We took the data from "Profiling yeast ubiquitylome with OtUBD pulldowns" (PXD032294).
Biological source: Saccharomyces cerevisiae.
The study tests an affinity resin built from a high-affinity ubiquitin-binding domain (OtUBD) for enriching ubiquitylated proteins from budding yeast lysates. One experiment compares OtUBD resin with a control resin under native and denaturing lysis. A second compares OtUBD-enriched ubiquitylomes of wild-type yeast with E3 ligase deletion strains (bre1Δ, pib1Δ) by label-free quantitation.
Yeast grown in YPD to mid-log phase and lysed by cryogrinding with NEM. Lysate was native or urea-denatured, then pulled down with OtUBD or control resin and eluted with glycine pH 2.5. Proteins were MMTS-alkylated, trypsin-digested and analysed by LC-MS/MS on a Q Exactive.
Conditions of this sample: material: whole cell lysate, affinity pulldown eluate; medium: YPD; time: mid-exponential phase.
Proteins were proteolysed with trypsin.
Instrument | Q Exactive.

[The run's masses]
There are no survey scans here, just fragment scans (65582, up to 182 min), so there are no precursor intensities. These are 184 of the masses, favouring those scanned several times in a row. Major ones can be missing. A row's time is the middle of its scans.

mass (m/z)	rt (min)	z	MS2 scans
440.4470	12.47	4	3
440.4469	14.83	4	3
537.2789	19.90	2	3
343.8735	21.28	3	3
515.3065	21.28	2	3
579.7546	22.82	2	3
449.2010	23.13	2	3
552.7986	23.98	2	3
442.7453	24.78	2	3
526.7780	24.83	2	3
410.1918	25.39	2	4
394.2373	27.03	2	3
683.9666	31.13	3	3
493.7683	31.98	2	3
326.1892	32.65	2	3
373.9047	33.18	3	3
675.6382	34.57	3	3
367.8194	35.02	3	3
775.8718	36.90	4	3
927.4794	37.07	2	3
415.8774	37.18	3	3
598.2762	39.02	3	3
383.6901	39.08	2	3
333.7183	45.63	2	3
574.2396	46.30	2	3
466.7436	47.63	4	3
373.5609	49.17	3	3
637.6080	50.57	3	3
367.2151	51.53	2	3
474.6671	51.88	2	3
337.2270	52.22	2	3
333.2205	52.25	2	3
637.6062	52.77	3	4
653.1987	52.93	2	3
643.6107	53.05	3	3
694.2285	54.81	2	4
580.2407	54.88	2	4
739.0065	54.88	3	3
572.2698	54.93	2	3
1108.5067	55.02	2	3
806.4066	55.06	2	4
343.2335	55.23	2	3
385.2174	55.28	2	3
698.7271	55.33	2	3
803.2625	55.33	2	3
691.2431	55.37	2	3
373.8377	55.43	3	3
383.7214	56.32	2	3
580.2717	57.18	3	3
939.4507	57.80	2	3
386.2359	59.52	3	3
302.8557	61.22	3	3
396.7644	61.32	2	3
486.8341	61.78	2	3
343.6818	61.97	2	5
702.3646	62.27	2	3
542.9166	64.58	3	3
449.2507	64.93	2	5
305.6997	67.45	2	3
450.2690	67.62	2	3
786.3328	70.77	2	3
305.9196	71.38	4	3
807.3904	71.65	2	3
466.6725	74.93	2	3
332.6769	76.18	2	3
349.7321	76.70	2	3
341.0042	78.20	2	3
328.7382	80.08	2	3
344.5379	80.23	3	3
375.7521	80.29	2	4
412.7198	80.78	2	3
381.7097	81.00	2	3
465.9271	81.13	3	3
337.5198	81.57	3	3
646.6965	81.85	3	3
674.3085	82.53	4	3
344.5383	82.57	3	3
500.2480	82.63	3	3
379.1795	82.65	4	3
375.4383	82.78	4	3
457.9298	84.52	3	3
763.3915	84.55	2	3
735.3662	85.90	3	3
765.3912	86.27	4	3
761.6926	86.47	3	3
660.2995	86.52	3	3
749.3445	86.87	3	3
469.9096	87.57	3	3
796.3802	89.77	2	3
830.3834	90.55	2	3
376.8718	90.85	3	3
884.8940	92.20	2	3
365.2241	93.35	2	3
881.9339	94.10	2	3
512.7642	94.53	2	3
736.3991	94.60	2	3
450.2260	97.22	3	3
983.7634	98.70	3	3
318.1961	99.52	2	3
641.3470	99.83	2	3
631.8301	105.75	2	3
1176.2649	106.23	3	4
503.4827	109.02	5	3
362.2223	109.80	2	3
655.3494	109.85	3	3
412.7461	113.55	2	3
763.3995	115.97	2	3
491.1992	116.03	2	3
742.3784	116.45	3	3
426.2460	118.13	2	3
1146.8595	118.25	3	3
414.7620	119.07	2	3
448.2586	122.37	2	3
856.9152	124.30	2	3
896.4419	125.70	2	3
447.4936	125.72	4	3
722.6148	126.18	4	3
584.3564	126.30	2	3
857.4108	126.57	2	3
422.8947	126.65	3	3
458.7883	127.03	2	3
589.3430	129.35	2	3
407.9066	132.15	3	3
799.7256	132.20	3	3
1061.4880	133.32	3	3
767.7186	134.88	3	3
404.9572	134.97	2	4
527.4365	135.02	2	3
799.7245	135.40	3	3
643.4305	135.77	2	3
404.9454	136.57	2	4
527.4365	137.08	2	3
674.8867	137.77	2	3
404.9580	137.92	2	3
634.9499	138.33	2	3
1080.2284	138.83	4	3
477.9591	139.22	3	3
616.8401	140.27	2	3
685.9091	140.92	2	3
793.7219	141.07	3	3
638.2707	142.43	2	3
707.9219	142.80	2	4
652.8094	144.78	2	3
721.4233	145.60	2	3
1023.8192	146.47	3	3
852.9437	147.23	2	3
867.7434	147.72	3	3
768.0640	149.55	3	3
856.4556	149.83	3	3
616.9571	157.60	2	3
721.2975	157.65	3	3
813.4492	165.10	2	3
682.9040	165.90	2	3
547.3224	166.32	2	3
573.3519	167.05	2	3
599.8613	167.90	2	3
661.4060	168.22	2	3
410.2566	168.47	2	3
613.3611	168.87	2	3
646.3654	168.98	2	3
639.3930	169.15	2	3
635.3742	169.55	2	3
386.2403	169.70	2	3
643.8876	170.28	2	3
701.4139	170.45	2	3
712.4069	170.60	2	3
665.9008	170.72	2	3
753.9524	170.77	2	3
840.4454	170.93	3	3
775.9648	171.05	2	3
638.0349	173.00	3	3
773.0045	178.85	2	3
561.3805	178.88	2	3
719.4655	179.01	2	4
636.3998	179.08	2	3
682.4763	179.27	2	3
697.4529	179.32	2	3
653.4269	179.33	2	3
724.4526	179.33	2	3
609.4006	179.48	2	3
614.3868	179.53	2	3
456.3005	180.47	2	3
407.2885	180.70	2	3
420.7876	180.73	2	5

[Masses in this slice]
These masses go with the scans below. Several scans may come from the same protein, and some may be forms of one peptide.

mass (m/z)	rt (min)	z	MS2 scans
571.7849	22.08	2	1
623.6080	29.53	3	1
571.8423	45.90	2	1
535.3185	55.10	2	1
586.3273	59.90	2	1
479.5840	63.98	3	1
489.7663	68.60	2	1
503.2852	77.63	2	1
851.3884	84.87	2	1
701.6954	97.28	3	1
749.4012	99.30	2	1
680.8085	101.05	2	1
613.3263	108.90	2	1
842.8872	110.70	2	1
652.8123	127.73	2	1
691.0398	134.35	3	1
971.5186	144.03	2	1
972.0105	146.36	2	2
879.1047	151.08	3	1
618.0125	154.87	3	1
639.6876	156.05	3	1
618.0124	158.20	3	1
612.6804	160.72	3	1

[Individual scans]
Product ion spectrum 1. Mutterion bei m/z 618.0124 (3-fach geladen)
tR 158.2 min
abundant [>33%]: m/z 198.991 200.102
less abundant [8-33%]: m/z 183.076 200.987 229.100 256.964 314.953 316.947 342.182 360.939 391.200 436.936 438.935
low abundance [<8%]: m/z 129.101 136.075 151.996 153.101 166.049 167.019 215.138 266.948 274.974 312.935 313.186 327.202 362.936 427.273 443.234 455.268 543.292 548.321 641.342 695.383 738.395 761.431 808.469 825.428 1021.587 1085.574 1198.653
Peptide call: AQLPMLLFISPHLPM[Oxidation]K
Estimated confidence: very strong
Source protein: Arrestin-related trafficking adapter 5 (ART5, P53244)
Ion assignments: y1-H2O at 129.101 | b2-NH3 at 183.076 | b2 at 200.102 | b3 at 313.186 | y3-CH4SO at 327.202 | internal LPM at 342.182 | y3 at 391.200 | internal LPML at 455.268 | y9++ at 543.292 | y5 at 641.342 | y6 at 738.395 | y7-CH4SO at 761.431 | y7 at 825.428 | y9 at 1085.574 | y10 at 1198.653

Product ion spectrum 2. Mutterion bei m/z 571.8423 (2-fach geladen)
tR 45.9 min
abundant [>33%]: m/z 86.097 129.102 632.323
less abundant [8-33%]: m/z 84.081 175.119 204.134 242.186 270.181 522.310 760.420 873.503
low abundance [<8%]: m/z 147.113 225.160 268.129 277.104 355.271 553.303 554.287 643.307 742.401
Peptide call: VGIIKPTTEGK
Estimated confidence: very strong
Source protein: Sulfite reductase [NADPH] subunit beta (MET5, P47169)
Ion assignments: immonium K-NH3 at 84.081 | immonium L/I at 86.097 | a2 at 129.102 | y1 at 147.113 | y2 at 204.134 | a3 at 242.186 | b3 at 270.181 | internal IIK at 355.271 | y10++ at 522.310 | y6 at 632.323 | y7 at 760.420 | y8 at 873.503

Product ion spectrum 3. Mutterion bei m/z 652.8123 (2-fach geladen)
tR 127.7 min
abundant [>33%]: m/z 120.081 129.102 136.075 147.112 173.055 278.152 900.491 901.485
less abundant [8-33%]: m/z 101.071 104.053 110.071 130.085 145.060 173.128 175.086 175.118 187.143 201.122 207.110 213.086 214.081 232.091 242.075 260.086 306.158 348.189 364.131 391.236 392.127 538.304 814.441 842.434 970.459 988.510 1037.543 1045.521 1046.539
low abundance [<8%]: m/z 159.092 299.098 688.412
Peptide call: DGSGSSYLFLMK
Estimated confidence: very strong
Source protein: Arrestin-related trafficking adapter 5 (ART5, P53244)
Ion assignments: immonium M at 104.053 | immonium F at 120.081 | y1-H2O at 129.102 | y1-NH3 at 130.085 | immonium Y at 136.075 | a2 at 145.060 | y1 at 147.112 | b2 at 173.055 | a3 at 232.091 | b3-H2O at 242.075 | b3 at 260.086 | y2 at 278.152 | b4-H2O at 299.098 | y3 at 391.236 | y4 at 538.304 | y6 at 814.441 | y7 at 901.485 | y8 at 988.510

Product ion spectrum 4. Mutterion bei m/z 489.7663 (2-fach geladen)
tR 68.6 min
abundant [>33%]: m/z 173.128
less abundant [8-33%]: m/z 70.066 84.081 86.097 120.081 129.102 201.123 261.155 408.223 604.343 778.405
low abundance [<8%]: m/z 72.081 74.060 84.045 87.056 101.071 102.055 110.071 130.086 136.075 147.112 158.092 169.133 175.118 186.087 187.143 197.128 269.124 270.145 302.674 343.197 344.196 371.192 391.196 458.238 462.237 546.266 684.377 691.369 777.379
Peptide call: SLSSPVFNK
Estimated confidence: very strong
Source protein: Arrestin-related trafficking adapter 5 (ART5, P53244)
Ion assignments: immonium P at 70.066 | immonium V at 72.081 | immonium K-NH3 at 84.081 | immonium L/I at 86.097 | immonium N at 87.056 | immonium F at 120.081 | y1-H2O at 129.102 | y1-NH3 at 130.086 | y1 at 147.112 | internal PV-CO at 169.133 | a2 at 173.128 | internal PV at 197.128 | b2 at 201.123 | y2 at 261.155 | b3-H2O at 270.145 | y5++ at 302.674 | internal PVF at 344.196 | internal SSPV at 371.192 | y3-NH3 at 391.196 | y3 at 408.223 | internal PVFN at 458.238 | y5 at 604.343 | y6 at 691.369 | y7 at 778.405

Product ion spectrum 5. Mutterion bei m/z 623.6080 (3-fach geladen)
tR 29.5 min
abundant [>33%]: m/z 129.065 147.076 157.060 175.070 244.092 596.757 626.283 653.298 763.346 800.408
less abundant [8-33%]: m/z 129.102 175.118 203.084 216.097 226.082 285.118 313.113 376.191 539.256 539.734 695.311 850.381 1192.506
Peptide call: SSSSNTLNNNSHSYSNR
Estimated confidence: very strong
Source protein: Arrestin-related trafficking adapter 5 (ART5, P53244)
Ion assignments: a2 at 147.076 | b2-H2O at 157.060 | b2 at 175.070 | y1 at 175.118 | internal NT at 216.097 | b3-H2O at 244.092 | y3 at 376.191 | y4 at 539.256 | y9++ at 539.734 | y10++ at 596.757 | y5 at 626.283 | y11++ at 653.298 | y12-NH3++ at 695.311 | y6 at 763.346 | y7 at 850.381 | y10 at 1192.506

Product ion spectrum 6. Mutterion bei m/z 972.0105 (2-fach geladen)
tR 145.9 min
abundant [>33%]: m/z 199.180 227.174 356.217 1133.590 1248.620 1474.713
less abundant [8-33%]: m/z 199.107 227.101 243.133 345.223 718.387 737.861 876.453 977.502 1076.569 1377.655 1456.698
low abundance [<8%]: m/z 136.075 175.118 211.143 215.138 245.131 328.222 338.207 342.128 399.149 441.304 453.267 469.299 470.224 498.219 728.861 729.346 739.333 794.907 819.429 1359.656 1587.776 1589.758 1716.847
Peptide call: ILELPEN[Deamidated]GVTGTPFEGLR
Estimated confidence: very strong
Source protein: Arrestin-related trafficking adapter 5 (ART5, P53244)
Ion assignments: y1 at 175.118 | internal TP at 199.107 | a2 at 199.180 | internal LP at 211.143 | internal LE-CO at 215.138 | internal PE at 227.101 | b2 at 227.174 | internal LE at 243.133 | a3 at 328.222 | b3-H2O at 338.207 | internal PEN[Deamidated] at 342.128 | y3 at 345.223 | b3 at 356.217 | internal PEN[Deamidated]G at 399.149 | a4 at 441.304 | internal LELP at 453.267 | b4 at 469.299 | internal PEN[Deamidated]GV at 498.219 | y6 at 718.387 | y14-H2O++ at 728.861 | y14-NH3++ at 729.346 | y14++ at 737.861 | y7 at 819.429 | y8 at 876.453 | y9 at 977.502 | y10 at 1076.569 | y11 at 1133.590 | y12 at 1248.620 | y13-H2O at 1359.656 | y13 at 1377.655 | y14-H2O at 1456.698 | y14 at 1474.713 | y16 at 1716.847

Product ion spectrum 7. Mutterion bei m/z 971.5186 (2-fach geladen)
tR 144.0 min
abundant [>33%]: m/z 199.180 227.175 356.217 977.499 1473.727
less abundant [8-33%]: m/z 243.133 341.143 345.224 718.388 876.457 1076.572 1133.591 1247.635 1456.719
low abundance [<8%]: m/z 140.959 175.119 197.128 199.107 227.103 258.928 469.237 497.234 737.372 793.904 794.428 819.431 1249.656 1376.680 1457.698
Against scan 6, this peptide measures about 0.98 Da lighter. The peaks in common include that scan's y1, y3, y6, y7, y8, y9, y10 and y11. Shifted by that mass, divided by the ion's charge: scan 6's y12 to 1247.635, y13 to 1376.680, y14 to 1473.727, y14++ to 737.372.
Peptide call: ILELPENGVTGTPFEGLR
Estimated confidence: very strong
Source protein: Arrestin-related trafficking adapter 5 (ART5, P53244)
Ion assignments: y1 at 175.119 | internal TP at 199.107 | a2 at 199.180 | internal PE at 227.103 | b2 at 227.175 | internal LE at 243.133 | internal PEN at 341.143 | y3 at 345.224 | b3 at 356.217 | internal PENGV at 497.234 | y6 at 718.388 | y14++ at 737.372 | y15++ at 793.904 | y7 at 819.431 | y8 at 876.457 | y9 at 977.499 | y10 at 1076.572 | y11 at 1133.591 | y12 at 1247.635 | y13 at 1376.680 | y14 at 1473.727

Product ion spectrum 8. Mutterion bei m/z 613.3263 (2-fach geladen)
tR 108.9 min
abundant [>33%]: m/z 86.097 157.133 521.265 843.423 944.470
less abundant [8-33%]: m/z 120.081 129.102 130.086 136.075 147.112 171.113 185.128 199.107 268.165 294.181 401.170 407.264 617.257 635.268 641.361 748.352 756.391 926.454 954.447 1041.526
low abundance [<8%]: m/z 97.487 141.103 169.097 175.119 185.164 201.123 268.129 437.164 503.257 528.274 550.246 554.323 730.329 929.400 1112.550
Peptide call: IAPTSDSFIFK
Estimated confidence: very strong
Source protein: Sulfite reductase [NADPH] subunit beta (MET5, P47169)
Ion assignments: immonium L/I at 86.097 | immonium F at 120.081 | y1-H2O at 129.102 | y1-NH3 at 130.086 | internal AP-CO at 141.103 | y1 at 147.112 | a2 at 157.133 | internal AP at 169.097 | internal PT-CO at 171.113 | b2 at 185.128 | internal PT at 199.107 | y2 at 294.181 | y3 at 407.264 | internal SDSF at 437.164 | y9++ at 521.265 | internal PTSDSF at 635.268 | y5 at 641.361 | y6 at 756.391 | y7 at 843.423 | y8-H2O at 926.454 | y8 at 944.470 | y9 at 1041.526 | y10 at 1112.550

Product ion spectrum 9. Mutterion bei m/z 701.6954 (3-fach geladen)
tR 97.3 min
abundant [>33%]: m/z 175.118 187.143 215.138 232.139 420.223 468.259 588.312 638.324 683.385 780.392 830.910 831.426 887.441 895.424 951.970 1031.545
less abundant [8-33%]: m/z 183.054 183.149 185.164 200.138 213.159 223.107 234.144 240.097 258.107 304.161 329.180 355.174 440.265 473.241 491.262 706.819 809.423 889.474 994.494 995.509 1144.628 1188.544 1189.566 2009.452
Peptide call: AKELTALLSDDERLNEER isolated at M+1
Estimated confidence: strong
Source protein: Epsin-1 (ENT1, Q12518)
Ion assignments: y1 at 175.118 | b2 at 200.138 | y2 at 304.161 | b3 at 329.180 | y7++ at 473.241 | y13++ at 780.392 | y14++ at 830.910 | y15++ at 887.441 | y16++ at 951.970

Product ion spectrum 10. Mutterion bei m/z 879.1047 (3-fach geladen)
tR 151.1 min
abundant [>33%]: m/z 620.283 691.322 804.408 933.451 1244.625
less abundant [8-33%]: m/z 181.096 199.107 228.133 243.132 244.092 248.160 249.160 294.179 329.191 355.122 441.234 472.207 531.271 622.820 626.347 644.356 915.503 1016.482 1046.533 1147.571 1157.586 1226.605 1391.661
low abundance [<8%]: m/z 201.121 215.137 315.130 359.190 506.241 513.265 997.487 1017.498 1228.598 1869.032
Peptide call: IGTSTAIEQDIDFPTLEIANEETK
Estimated confidence: very strong
Source protein: Sulfite reductase [NADPH] subunit beta (MET5, P47169)
Ion assignments: internal PT-H2O at 181.096 | internal PT at 199.107 | internal TL at 215.137 | internal IE at 243.132 | internal QD at 244.092 | y2 at 248.160 | internal ANE at 315.130 | b4 at 359.190 | internal PTLE at 441.234 | y4 at 506.241 | b6-H2O at 513.265 | b6 at 531.271 | y5 at 620.283 | y11++ at 622.820 | b7-H2O at 626.347 | b7 at 644.356 | y6 at 691.322 | y7 at 804.408 | y8 at 933.451 | b10 at 1016.482 | y9 at 1046.533 | y10 at 1147.571 | b12-H2O at 1226.605 | y11 at 1244.625 | b13 at 1391.661

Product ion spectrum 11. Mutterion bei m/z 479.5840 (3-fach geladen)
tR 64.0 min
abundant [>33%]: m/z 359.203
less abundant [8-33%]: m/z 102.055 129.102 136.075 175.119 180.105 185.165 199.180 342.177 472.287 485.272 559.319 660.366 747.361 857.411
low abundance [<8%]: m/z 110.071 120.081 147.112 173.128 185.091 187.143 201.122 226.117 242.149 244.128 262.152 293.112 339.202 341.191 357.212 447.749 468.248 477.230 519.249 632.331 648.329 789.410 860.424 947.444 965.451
Peptide call: DKLQYETSIPSR
Estimated confidence: very strong
Source protein: Arrestin-related trafficking adapter 5 (ART5, P53244)
Ion assignments: immonium E at 102.055 | immonium Y at 136.075 | internal SI-CO at 173.128 | y1 at 175.119 | y3++ at 180.105 | internal PS at 185.091 | internal SI at 201.122 | b2-H2O at 226.117 | internal LQ at 242.149 | b2 at 244.128 | y2 at 262.152 | internal YE at 293.112 | b3-H2O at 339.202 | y3-H2O at 341.191 | y3-NH3 at 342.177 | b3 at 357.212 | y3 at 359.203 | b4-NH3 at 468.248 | y4 at 472.287 | b4 at 485.272 | y5 at 559.319 | b5 at 648.329 | y6 at 660.366 | y7 at 789.410 | b7-H2O at 860.424 | b8-H2O at 947.444 | b8 at 965.451

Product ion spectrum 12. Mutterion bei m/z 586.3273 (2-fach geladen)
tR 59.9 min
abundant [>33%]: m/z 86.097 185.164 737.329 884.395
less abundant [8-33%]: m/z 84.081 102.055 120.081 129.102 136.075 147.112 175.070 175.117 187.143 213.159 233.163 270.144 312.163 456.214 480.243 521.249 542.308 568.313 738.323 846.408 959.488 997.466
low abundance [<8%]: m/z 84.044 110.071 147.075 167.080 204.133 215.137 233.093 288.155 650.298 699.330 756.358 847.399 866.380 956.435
Peptide call: LVLFDKHDGK
Estimated confidence: very strong
Source protein: Arrestin-related trafficking adapter 5 (ART5, P53244)
Ion assignments: immonium K-NH3 at 84.081 | immonium L/I at 86.097 | immonium H at 110.071 | immonium F at 120.081 | y1-H2O at 129.102 | y1 at 147.112 | a2 at 185.164 | y2 at 204.133 | b2 at 213.159 | y4 at 456.214 | y8++ at 480.243 | y6 at 699.330 | y7 at 846.408 | y8 at 959.488

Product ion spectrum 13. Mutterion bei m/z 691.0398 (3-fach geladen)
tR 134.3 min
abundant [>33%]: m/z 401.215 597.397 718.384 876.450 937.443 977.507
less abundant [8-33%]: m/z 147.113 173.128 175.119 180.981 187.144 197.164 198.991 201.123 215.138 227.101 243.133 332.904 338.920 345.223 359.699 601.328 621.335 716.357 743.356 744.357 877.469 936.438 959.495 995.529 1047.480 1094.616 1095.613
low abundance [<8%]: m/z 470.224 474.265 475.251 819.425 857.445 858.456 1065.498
Compared with scan 6, the neutral mass is about 128.09 Da heavier. Shared peaks include scan 6's y1, y3, y6, y7, y8 and y9. Shifted by that mass: scan 6's b4 to 597.397 (b5 here).
Peptide call: KILELPEN[Deamidated]GVTGTPFEGLR
Estimated confidence: strong
Source protein: Arrestin-related trafficking adapter 5 (ART5, P53244)
Ion assignments: internal VT-CO at 173.128 | y1 at 175.119 | internal VT at 201.123 | internal LE-CO at 215.138 | internal PE at 227.101 | internal LE at 243.133 | y3 at 345.223 | y6++ at 359.699 | y7-H2O++ at 401.215 | y4 at 474.265 | b5 at 597.397 | y5 at 621.335 | y6 at 718.384 | y7 at 819.425 | y8-H2O at 858.456 | y8 at 876.450 | y9-H2O at 959.495 | y9 at 977.507 | b9 at 995.529 | b10 at 1094.616 | b10 isotope at 1095.613

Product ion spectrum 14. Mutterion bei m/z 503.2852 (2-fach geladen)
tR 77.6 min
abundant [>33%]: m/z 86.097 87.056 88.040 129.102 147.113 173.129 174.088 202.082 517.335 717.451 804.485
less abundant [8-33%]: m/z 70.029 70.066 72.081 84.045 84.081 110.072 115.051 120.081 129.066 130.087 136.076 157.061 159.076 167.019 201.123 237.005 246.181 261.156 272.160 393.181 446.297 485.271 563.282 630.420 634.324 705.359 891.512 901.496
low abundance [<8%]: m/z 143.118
Peptide call: NSSSLASLVK
Estimated confidence: strong
Source protein: Arrestin-related trafficking adapter 5 (ART5, P53244)
Ion assignments: immonium V at 72.081 | immonium K-NH3 at 84.081 | immonium L/I at 86.097 | a1 at 87.056 | y1-H2O at 129.102 | y1-NH3 at 130.087 | y1 at 147.113 | internal AS at 159.076 | internal SL-CO at 173.129 | a2 at 174.088 | internal SL at 201.123 | b2 at 202.082 | y2 at 246.181 | internal SLA at 272.160 | y4 at 446.297 | y5 at 517.335 | y6 at 630.420 | y7 at 717.451 | y8 at 804.485 | y9 at 891.512

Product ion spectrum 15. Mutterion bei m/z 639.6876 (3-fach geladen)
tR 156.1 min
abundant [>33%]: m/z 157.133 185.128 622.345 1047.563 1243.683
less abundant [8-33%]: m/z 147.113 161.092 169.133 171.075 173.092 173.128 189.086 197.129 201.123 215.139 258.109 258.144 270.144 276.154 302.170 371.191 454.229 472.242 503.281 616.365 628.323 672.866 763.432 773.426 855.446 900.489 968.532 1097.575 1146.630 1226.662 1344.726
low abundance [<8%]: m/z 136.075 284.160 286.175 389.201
Peptide call: IATSSLTPVFHFLNLEK
Estimated confidence: very strong
Source protein: Sulfite reductase [NADPH] subunit beta (MET5, P47169)
Ion assignments: y1 at 147.113 | a2 at 157.133 | internal TS-CO at 161.092 | internal PV-CO at 169.133 | internal TS-H2O at 171.075 | internal AT at 173.092 | internal SL-CO at 173.128 | b2 at 185.128 | internal TS at 189.086 | internal PV at 197.129 | internal SL at 201.123 | internal LT at 215.139 | y2-H2O at 258.144 | y2 at 276.154 | internal SLT-H2O at 284.160 | b3 at 286.175 | internal SLT at 302.170 | internal TSSL at 389.201 | y4 at 503.281 | y5 at 616.365 | y10++ at 622.345 | internal PVFHF at 628.323 | y11++ at 672.866 | y6 at 763.432 | y7 at 900.489 | y8 at 1047.563 | y9 at 1146.630 | y10-NH3 at 1226.662 | y10 at 1243.683 | y11 at 1344.726

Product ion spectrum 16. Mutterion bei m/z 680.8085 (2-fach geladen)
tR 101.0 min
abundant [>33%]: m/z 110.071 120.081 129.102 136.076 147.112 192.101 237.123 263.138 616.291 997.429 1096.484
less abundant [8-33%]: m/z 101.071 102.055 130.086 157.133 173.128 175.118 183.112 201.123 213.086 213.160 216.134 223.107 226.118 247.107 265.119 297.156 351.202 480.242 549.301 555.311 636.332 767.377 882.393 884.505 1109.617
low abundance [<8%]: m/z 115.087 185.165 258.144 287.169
Peptide call: YTVDDMGVEGFK
Estimated confidence: very strong
Source protein: Sulfite reductase [NADPH] subunit beta (MET5, P47169)
Ion assignments: immonium E at 102.055 | immonium F at 120.081 | y1-H2O at 129.102 | y1-NH3 at 130.086 | immonium Y at 136.076 | y1 at 147.112 | internal TV-CO at 173.128 | internal TV-H2O at 183.112 | internal TV at 201.123 | a2 at 237.123 | b2-H2O at 247.107 | b2 at 265.119 | y3 at 351.202 | y4 at 480.242 | y6 at 636.332 | y7 at 767.377 | y8 at 882.393 | y9 at 997.429 | y10 at 1096.484

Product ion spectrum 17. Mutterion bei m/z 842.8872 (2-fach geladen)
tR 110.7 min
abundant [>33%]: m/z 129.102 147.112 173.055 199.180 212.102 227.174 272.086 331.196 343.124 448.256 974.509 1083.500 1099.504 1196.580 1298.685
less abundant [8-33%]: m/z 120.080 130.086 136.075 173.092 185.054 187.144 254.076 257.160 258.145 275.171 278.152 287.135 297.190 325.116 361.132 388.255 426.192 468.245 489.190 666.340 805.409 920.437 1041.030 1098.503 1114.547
Peptide call: DSSAQIYDDEIAVMK
Estimated confidence: very strong
Source protein: Arrestin-related trafficking adapter 5 (ART5, P53244)
Ion assignments: y1-H2O at 129.102 | y1-NH3 at 130.086 | immonium Y at 136.075 | y1 at 147.112 | b2-H2O at 185.054 | b3-H2O at 272.086 | y2 at 278.152 | internal SAQ at 287.135 | b4-H2O at 343.124 | b4 at 361.132 | y4 at 448.256 | b5 at 489.190 | y7 at 805.409 | y8 at 920.437 | y9 at 1083.500 | y10 at 1196.580

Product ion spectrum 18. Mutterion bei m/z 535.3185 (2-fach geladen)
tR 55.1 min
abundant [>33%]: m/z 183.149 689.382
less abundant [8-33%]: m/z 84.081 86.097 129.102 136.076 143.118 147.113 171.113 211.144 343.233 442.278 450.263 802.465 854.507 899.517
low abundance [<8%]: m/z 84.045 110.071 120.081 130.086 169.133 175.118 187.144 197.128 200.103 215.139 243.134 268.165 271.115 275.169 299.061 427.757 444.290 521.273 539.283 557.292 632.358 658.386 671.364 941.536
Peptide call: AVPIGSTTPVK
Estimated confidence: very strong
Source protein: Arrestin-related trafficking adapter 5 (ART5, P53244)
Ion assignments: immonium K-NH3 at 84.081 | immonium L/I at 86.097 | y1-H2O at 129.102 | y1-NH3 at 130.086 | a2 at 143.118 | y1 at 147.113 | internal VP-CO at 169.133 | b2 at 171.113 | internal PI-CO at 183.149 | internal VP at 197.128 | internal PI at 211.144 | b3 at 268.165 | y3 at 343.233 | y9++ at 450.263 | internal PIGSTT at 557.292 | y6 at 632.358 | y7 at 689.382 | y8 at 802.465 | y9 at 899.517

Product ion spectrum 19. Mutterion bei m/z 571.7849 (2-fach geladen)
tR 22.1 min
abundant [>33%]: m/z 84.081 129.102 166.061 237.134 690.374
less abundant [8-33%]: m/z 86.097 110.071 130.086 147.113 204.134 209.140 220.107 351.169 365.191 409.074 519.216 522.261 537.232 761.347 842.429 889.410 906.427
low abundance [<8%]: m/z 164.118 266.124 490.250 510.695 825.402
Peptide call: VHQQIADM[Oxidation]GK
Estimated confidence: very strong
Source protein: Sulfite reductase [NADPH] subunit beta (MET5, P47169)
Ion assignments: immonium K-NH3 at 84.081 | immonium L/I at 86.097 | immonium H at 110.071 | y1-H2O at 129.102 | y1-NH3 at 130.086 | y1 at 147.113 | y2 at 204.134 | a2 at 209.140 | b2 at 237.134 | internal HQ at 266.124 | y3 at 351.169 | b3 at 365.191 | y5 at 537.232 | y7-NH3 at 761.347 | y8-CH4SO at 842.429 | y8-NH3 at 889.410 | y8 at 906.427

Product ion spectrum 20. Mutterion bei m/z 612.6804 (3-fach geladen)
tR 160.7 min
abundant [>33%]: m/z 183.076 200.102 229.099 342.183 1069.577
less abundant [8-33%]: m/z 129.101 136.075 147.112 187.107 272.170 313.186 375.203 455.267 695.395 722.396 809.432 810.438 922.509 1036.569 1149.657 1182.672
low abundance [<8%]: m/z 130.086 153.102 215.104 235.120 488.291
Relative to scan 1, the neutral mass is about 16.00 Da lighter. Shared peaks include that scan's b2 and b3. Shifted by that mass: that scan's y3 to 375.203, y6 to 722.396, y7 to 809.432, y9 to 1069.577, y10 to 1182.672.
Peptide call: AQLPMLLFISPHLPMK
Estimated confidence: very strong
Source protein: Arrestin-related trafficking adapter 5 (ART5, P53244)
Ion assignments: y1-H2O at 129.101 | y1-NH3 at 130.086 | y1 at 147.112 | b2-NH3 at 183.076 | b2 at 200.102 | internal PM at 229.099 | b3 at 313.186 | internal LPM at 342.183 | y3 at 375.203 | internal LPML at 455.267 | y4 at 488.291 | y6 at 722.396 | y7 at 809.432 | y14-NH3++ at 810.438 | y8 at 922.509 | y9 at 1069.577 | y10 at 1182.672

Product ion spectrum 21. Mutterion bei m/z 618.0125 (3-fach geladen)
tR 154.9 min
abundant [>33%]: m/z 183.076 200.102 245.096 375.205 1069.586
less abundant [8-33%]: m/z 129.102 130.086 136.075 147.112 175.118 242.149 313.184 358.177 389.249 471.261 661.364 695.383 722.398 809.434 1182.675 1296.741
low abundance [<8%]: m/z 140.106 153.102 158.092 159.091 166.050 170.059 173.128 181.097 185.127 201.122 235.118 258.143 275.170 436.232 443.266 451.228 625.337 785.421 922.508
Against scan 20, this peptide measures about 16.00 Da heavier. Recurring here: that scan's b3, y1, y3, y6, y7, y8, y9 and y10.
Peptide call: AQLPM[Oxidation]LLFISPHLPMK
Estimated confidence: very strong
Source protein: Arrestin-related trafficking adapter 5 (ART5, P53244)
Ion assignments: y1-H2O at 129.102 | y1-NH3 at 130.086 | y1 at 147.112 | internal IS-CO at 173.128 | b2-NH3 at 183.076 | b2 at 200.102 | internal IS at 201.122 | internal PH at 235.118 | internal QL at 242.149 | internal PM[Oxidation] at 245.096 | b3 at 313.184 | y3-NH3 at 358.177 | y3 at 375.205 | y4-NH3 at 471.261 | y5 at 625.337 | y6 at 722.398 | y7 at 809.434 | y8 at 922.508 | y9 at 1069.586 | y10 at 1182.675

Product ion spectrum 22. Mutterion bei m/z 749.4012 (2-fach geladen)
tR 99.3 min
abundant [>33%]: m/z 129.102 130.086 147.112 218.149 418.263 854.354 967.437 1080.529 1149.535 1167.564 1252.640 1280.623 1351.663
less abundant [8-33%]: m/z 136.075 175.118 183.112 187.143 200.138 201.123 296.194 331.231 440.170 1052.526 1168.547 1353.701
Peptide call: [Gln->pyro-Glu]-QEAQREELISLAK
Estimated confidence: very strong
Source protein: Sulfite reductase [NADPH] subunit beta (MET5, P47169)
Ion assignments: y1-H2O at 129.102 | y1-NH3 at 130.086 | y1 at 147.112 | y2-H2O at 200.138 | y2-NH3 at 201.123 | y2 at 218.149 | y3 at 331.231 | y4 at 418.263 | b4 at 440.170 | b7 at 854.354 | b8 at 967.437 | a9 at 1052.526 | b9 at 1080.529 | b10-H2O at 1149.535 | b10 at 1167.564 | a11 at 1252.640 | b11 at 1280.623 | b12 at 1351.663

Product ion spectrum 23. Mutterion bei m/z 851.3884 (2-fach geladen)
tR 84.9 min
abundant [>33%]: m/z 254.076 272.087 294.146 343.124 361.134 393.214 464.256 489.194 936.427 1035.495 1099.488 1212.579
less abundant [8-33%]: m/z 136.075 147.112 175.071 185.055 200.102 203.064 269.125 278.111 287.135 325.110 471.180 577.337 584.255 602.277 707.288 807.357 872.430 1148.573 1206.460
Peptide call: DSSAQIYDDEIAVM[Oxidation]K isolated at M+1
Estimated confidence: very strong
Source protein: Arrestin-related trafficking adapter 5 (ART5, P53244)
Ion assignments: immonium Y at 136.075 | y1 at 147.112 | a2 at 175.071 | b2-H2O at 185.055 | internal AQ at 200.102 | b2 at 203.064 | internal SAQ-H2O at 269.125 | b3-H2O at 272.087 | internal SAQ at 287.135 | y2 at 294.146 | b4-H2O at 343.124 | b4 at 361.134 | y3 at 393.214 | y4 at 464.256 | b5-H2O at 471.180 | b5 at 489.194 | y5 at 577.337 | b6 at 602.277 | y8-CH4SO at 872.430 | y8 at 936.427 | y9-CH4SO at 1035.495 | y9 at 1099.488 | y10-CH4SO at 1148.573 | y10 at 1212.579

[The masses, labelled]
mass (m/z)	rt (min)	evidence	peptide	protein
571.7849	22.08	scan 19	VHQQIADM[Oxidation]GK	MET5
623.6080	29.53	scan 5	SSSSNTLNNNSHSYSNR	ART5
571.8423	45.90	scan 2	VGIIKPTTEGK	MET5
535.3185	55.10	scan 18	AVPIGSTTPVK	ART5
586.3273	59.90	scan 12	LVLFDKHDGK	ART5
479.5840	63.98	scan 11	DKLQYETSIPSR	ART5
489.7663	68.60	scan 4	SLSSPVFNK	ART5
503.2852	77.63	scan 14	NSSSLASLVK	ART5
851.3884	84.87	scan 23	DSSAQIYDDEIAVM[Oxidation]K isolated at M+1	ART5
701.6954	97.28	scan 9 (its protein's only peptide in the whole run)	AKELTALLSDDERLNEER isolated at M+1	ENT1 (rests on one peptide)
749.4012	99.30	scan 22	[Gln->pyro-Glu]-QEAQREELISLAK	MET5
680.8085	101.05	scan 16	YTVDDMGVEGFK	MET5
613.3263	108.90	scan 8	IAPTSDSFIFK	MET5
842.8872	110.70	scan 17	DSSAQIYDDEIAVMK	ART5
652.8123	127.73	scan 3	DGSGSSYLFLMK	ART5
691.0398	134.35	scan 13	KILELPEN[Deamidated]GVTGTPFEGLR	ART5
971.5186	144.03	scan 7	ILELPENGVTGTPFEGLR	ART5
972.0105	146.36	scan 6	ILELPEN[Deamidated]GVTGTPFEGLR	ART5
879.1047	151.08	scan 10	IGTSTAIEQDIDFPTLEIANEETK	MET5
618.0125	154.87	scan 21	AQLPM[Oxidation]LLFISPHLPMK	ART5
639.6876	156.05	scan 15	IATSSLTPVFHFLNLEK	MET5
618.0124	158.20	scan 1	AQLPMLLFISPHLPM[Oxidation]K	ART5
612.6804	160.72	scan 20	AQLPMLLFISPHLPMK	ART5

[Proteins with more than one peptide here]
- Scans 1, 3, 4, 5, 6, 7, 11, 12, 13, 14, 17, 18, 20, 21 and 23: 11 peptides of Arrestin-related trafficking adapter 5 (ART5, P53244). These scans cover residues 89-98, 156-164, 176-194, 201-229, 334-356, 383-397, 464-479 and 482-491 of its 586 residues.
- Scans 2, 8, 10, 15, 16, 19 and 22: 7 peptides of Sulfite reductase [NADPH] subunit beta (MET5, P47169). These scans cover residues 139-179, 388-400, 465-475, 997-1006, 1170-1181 and 1421-1431 of its 1442 residues.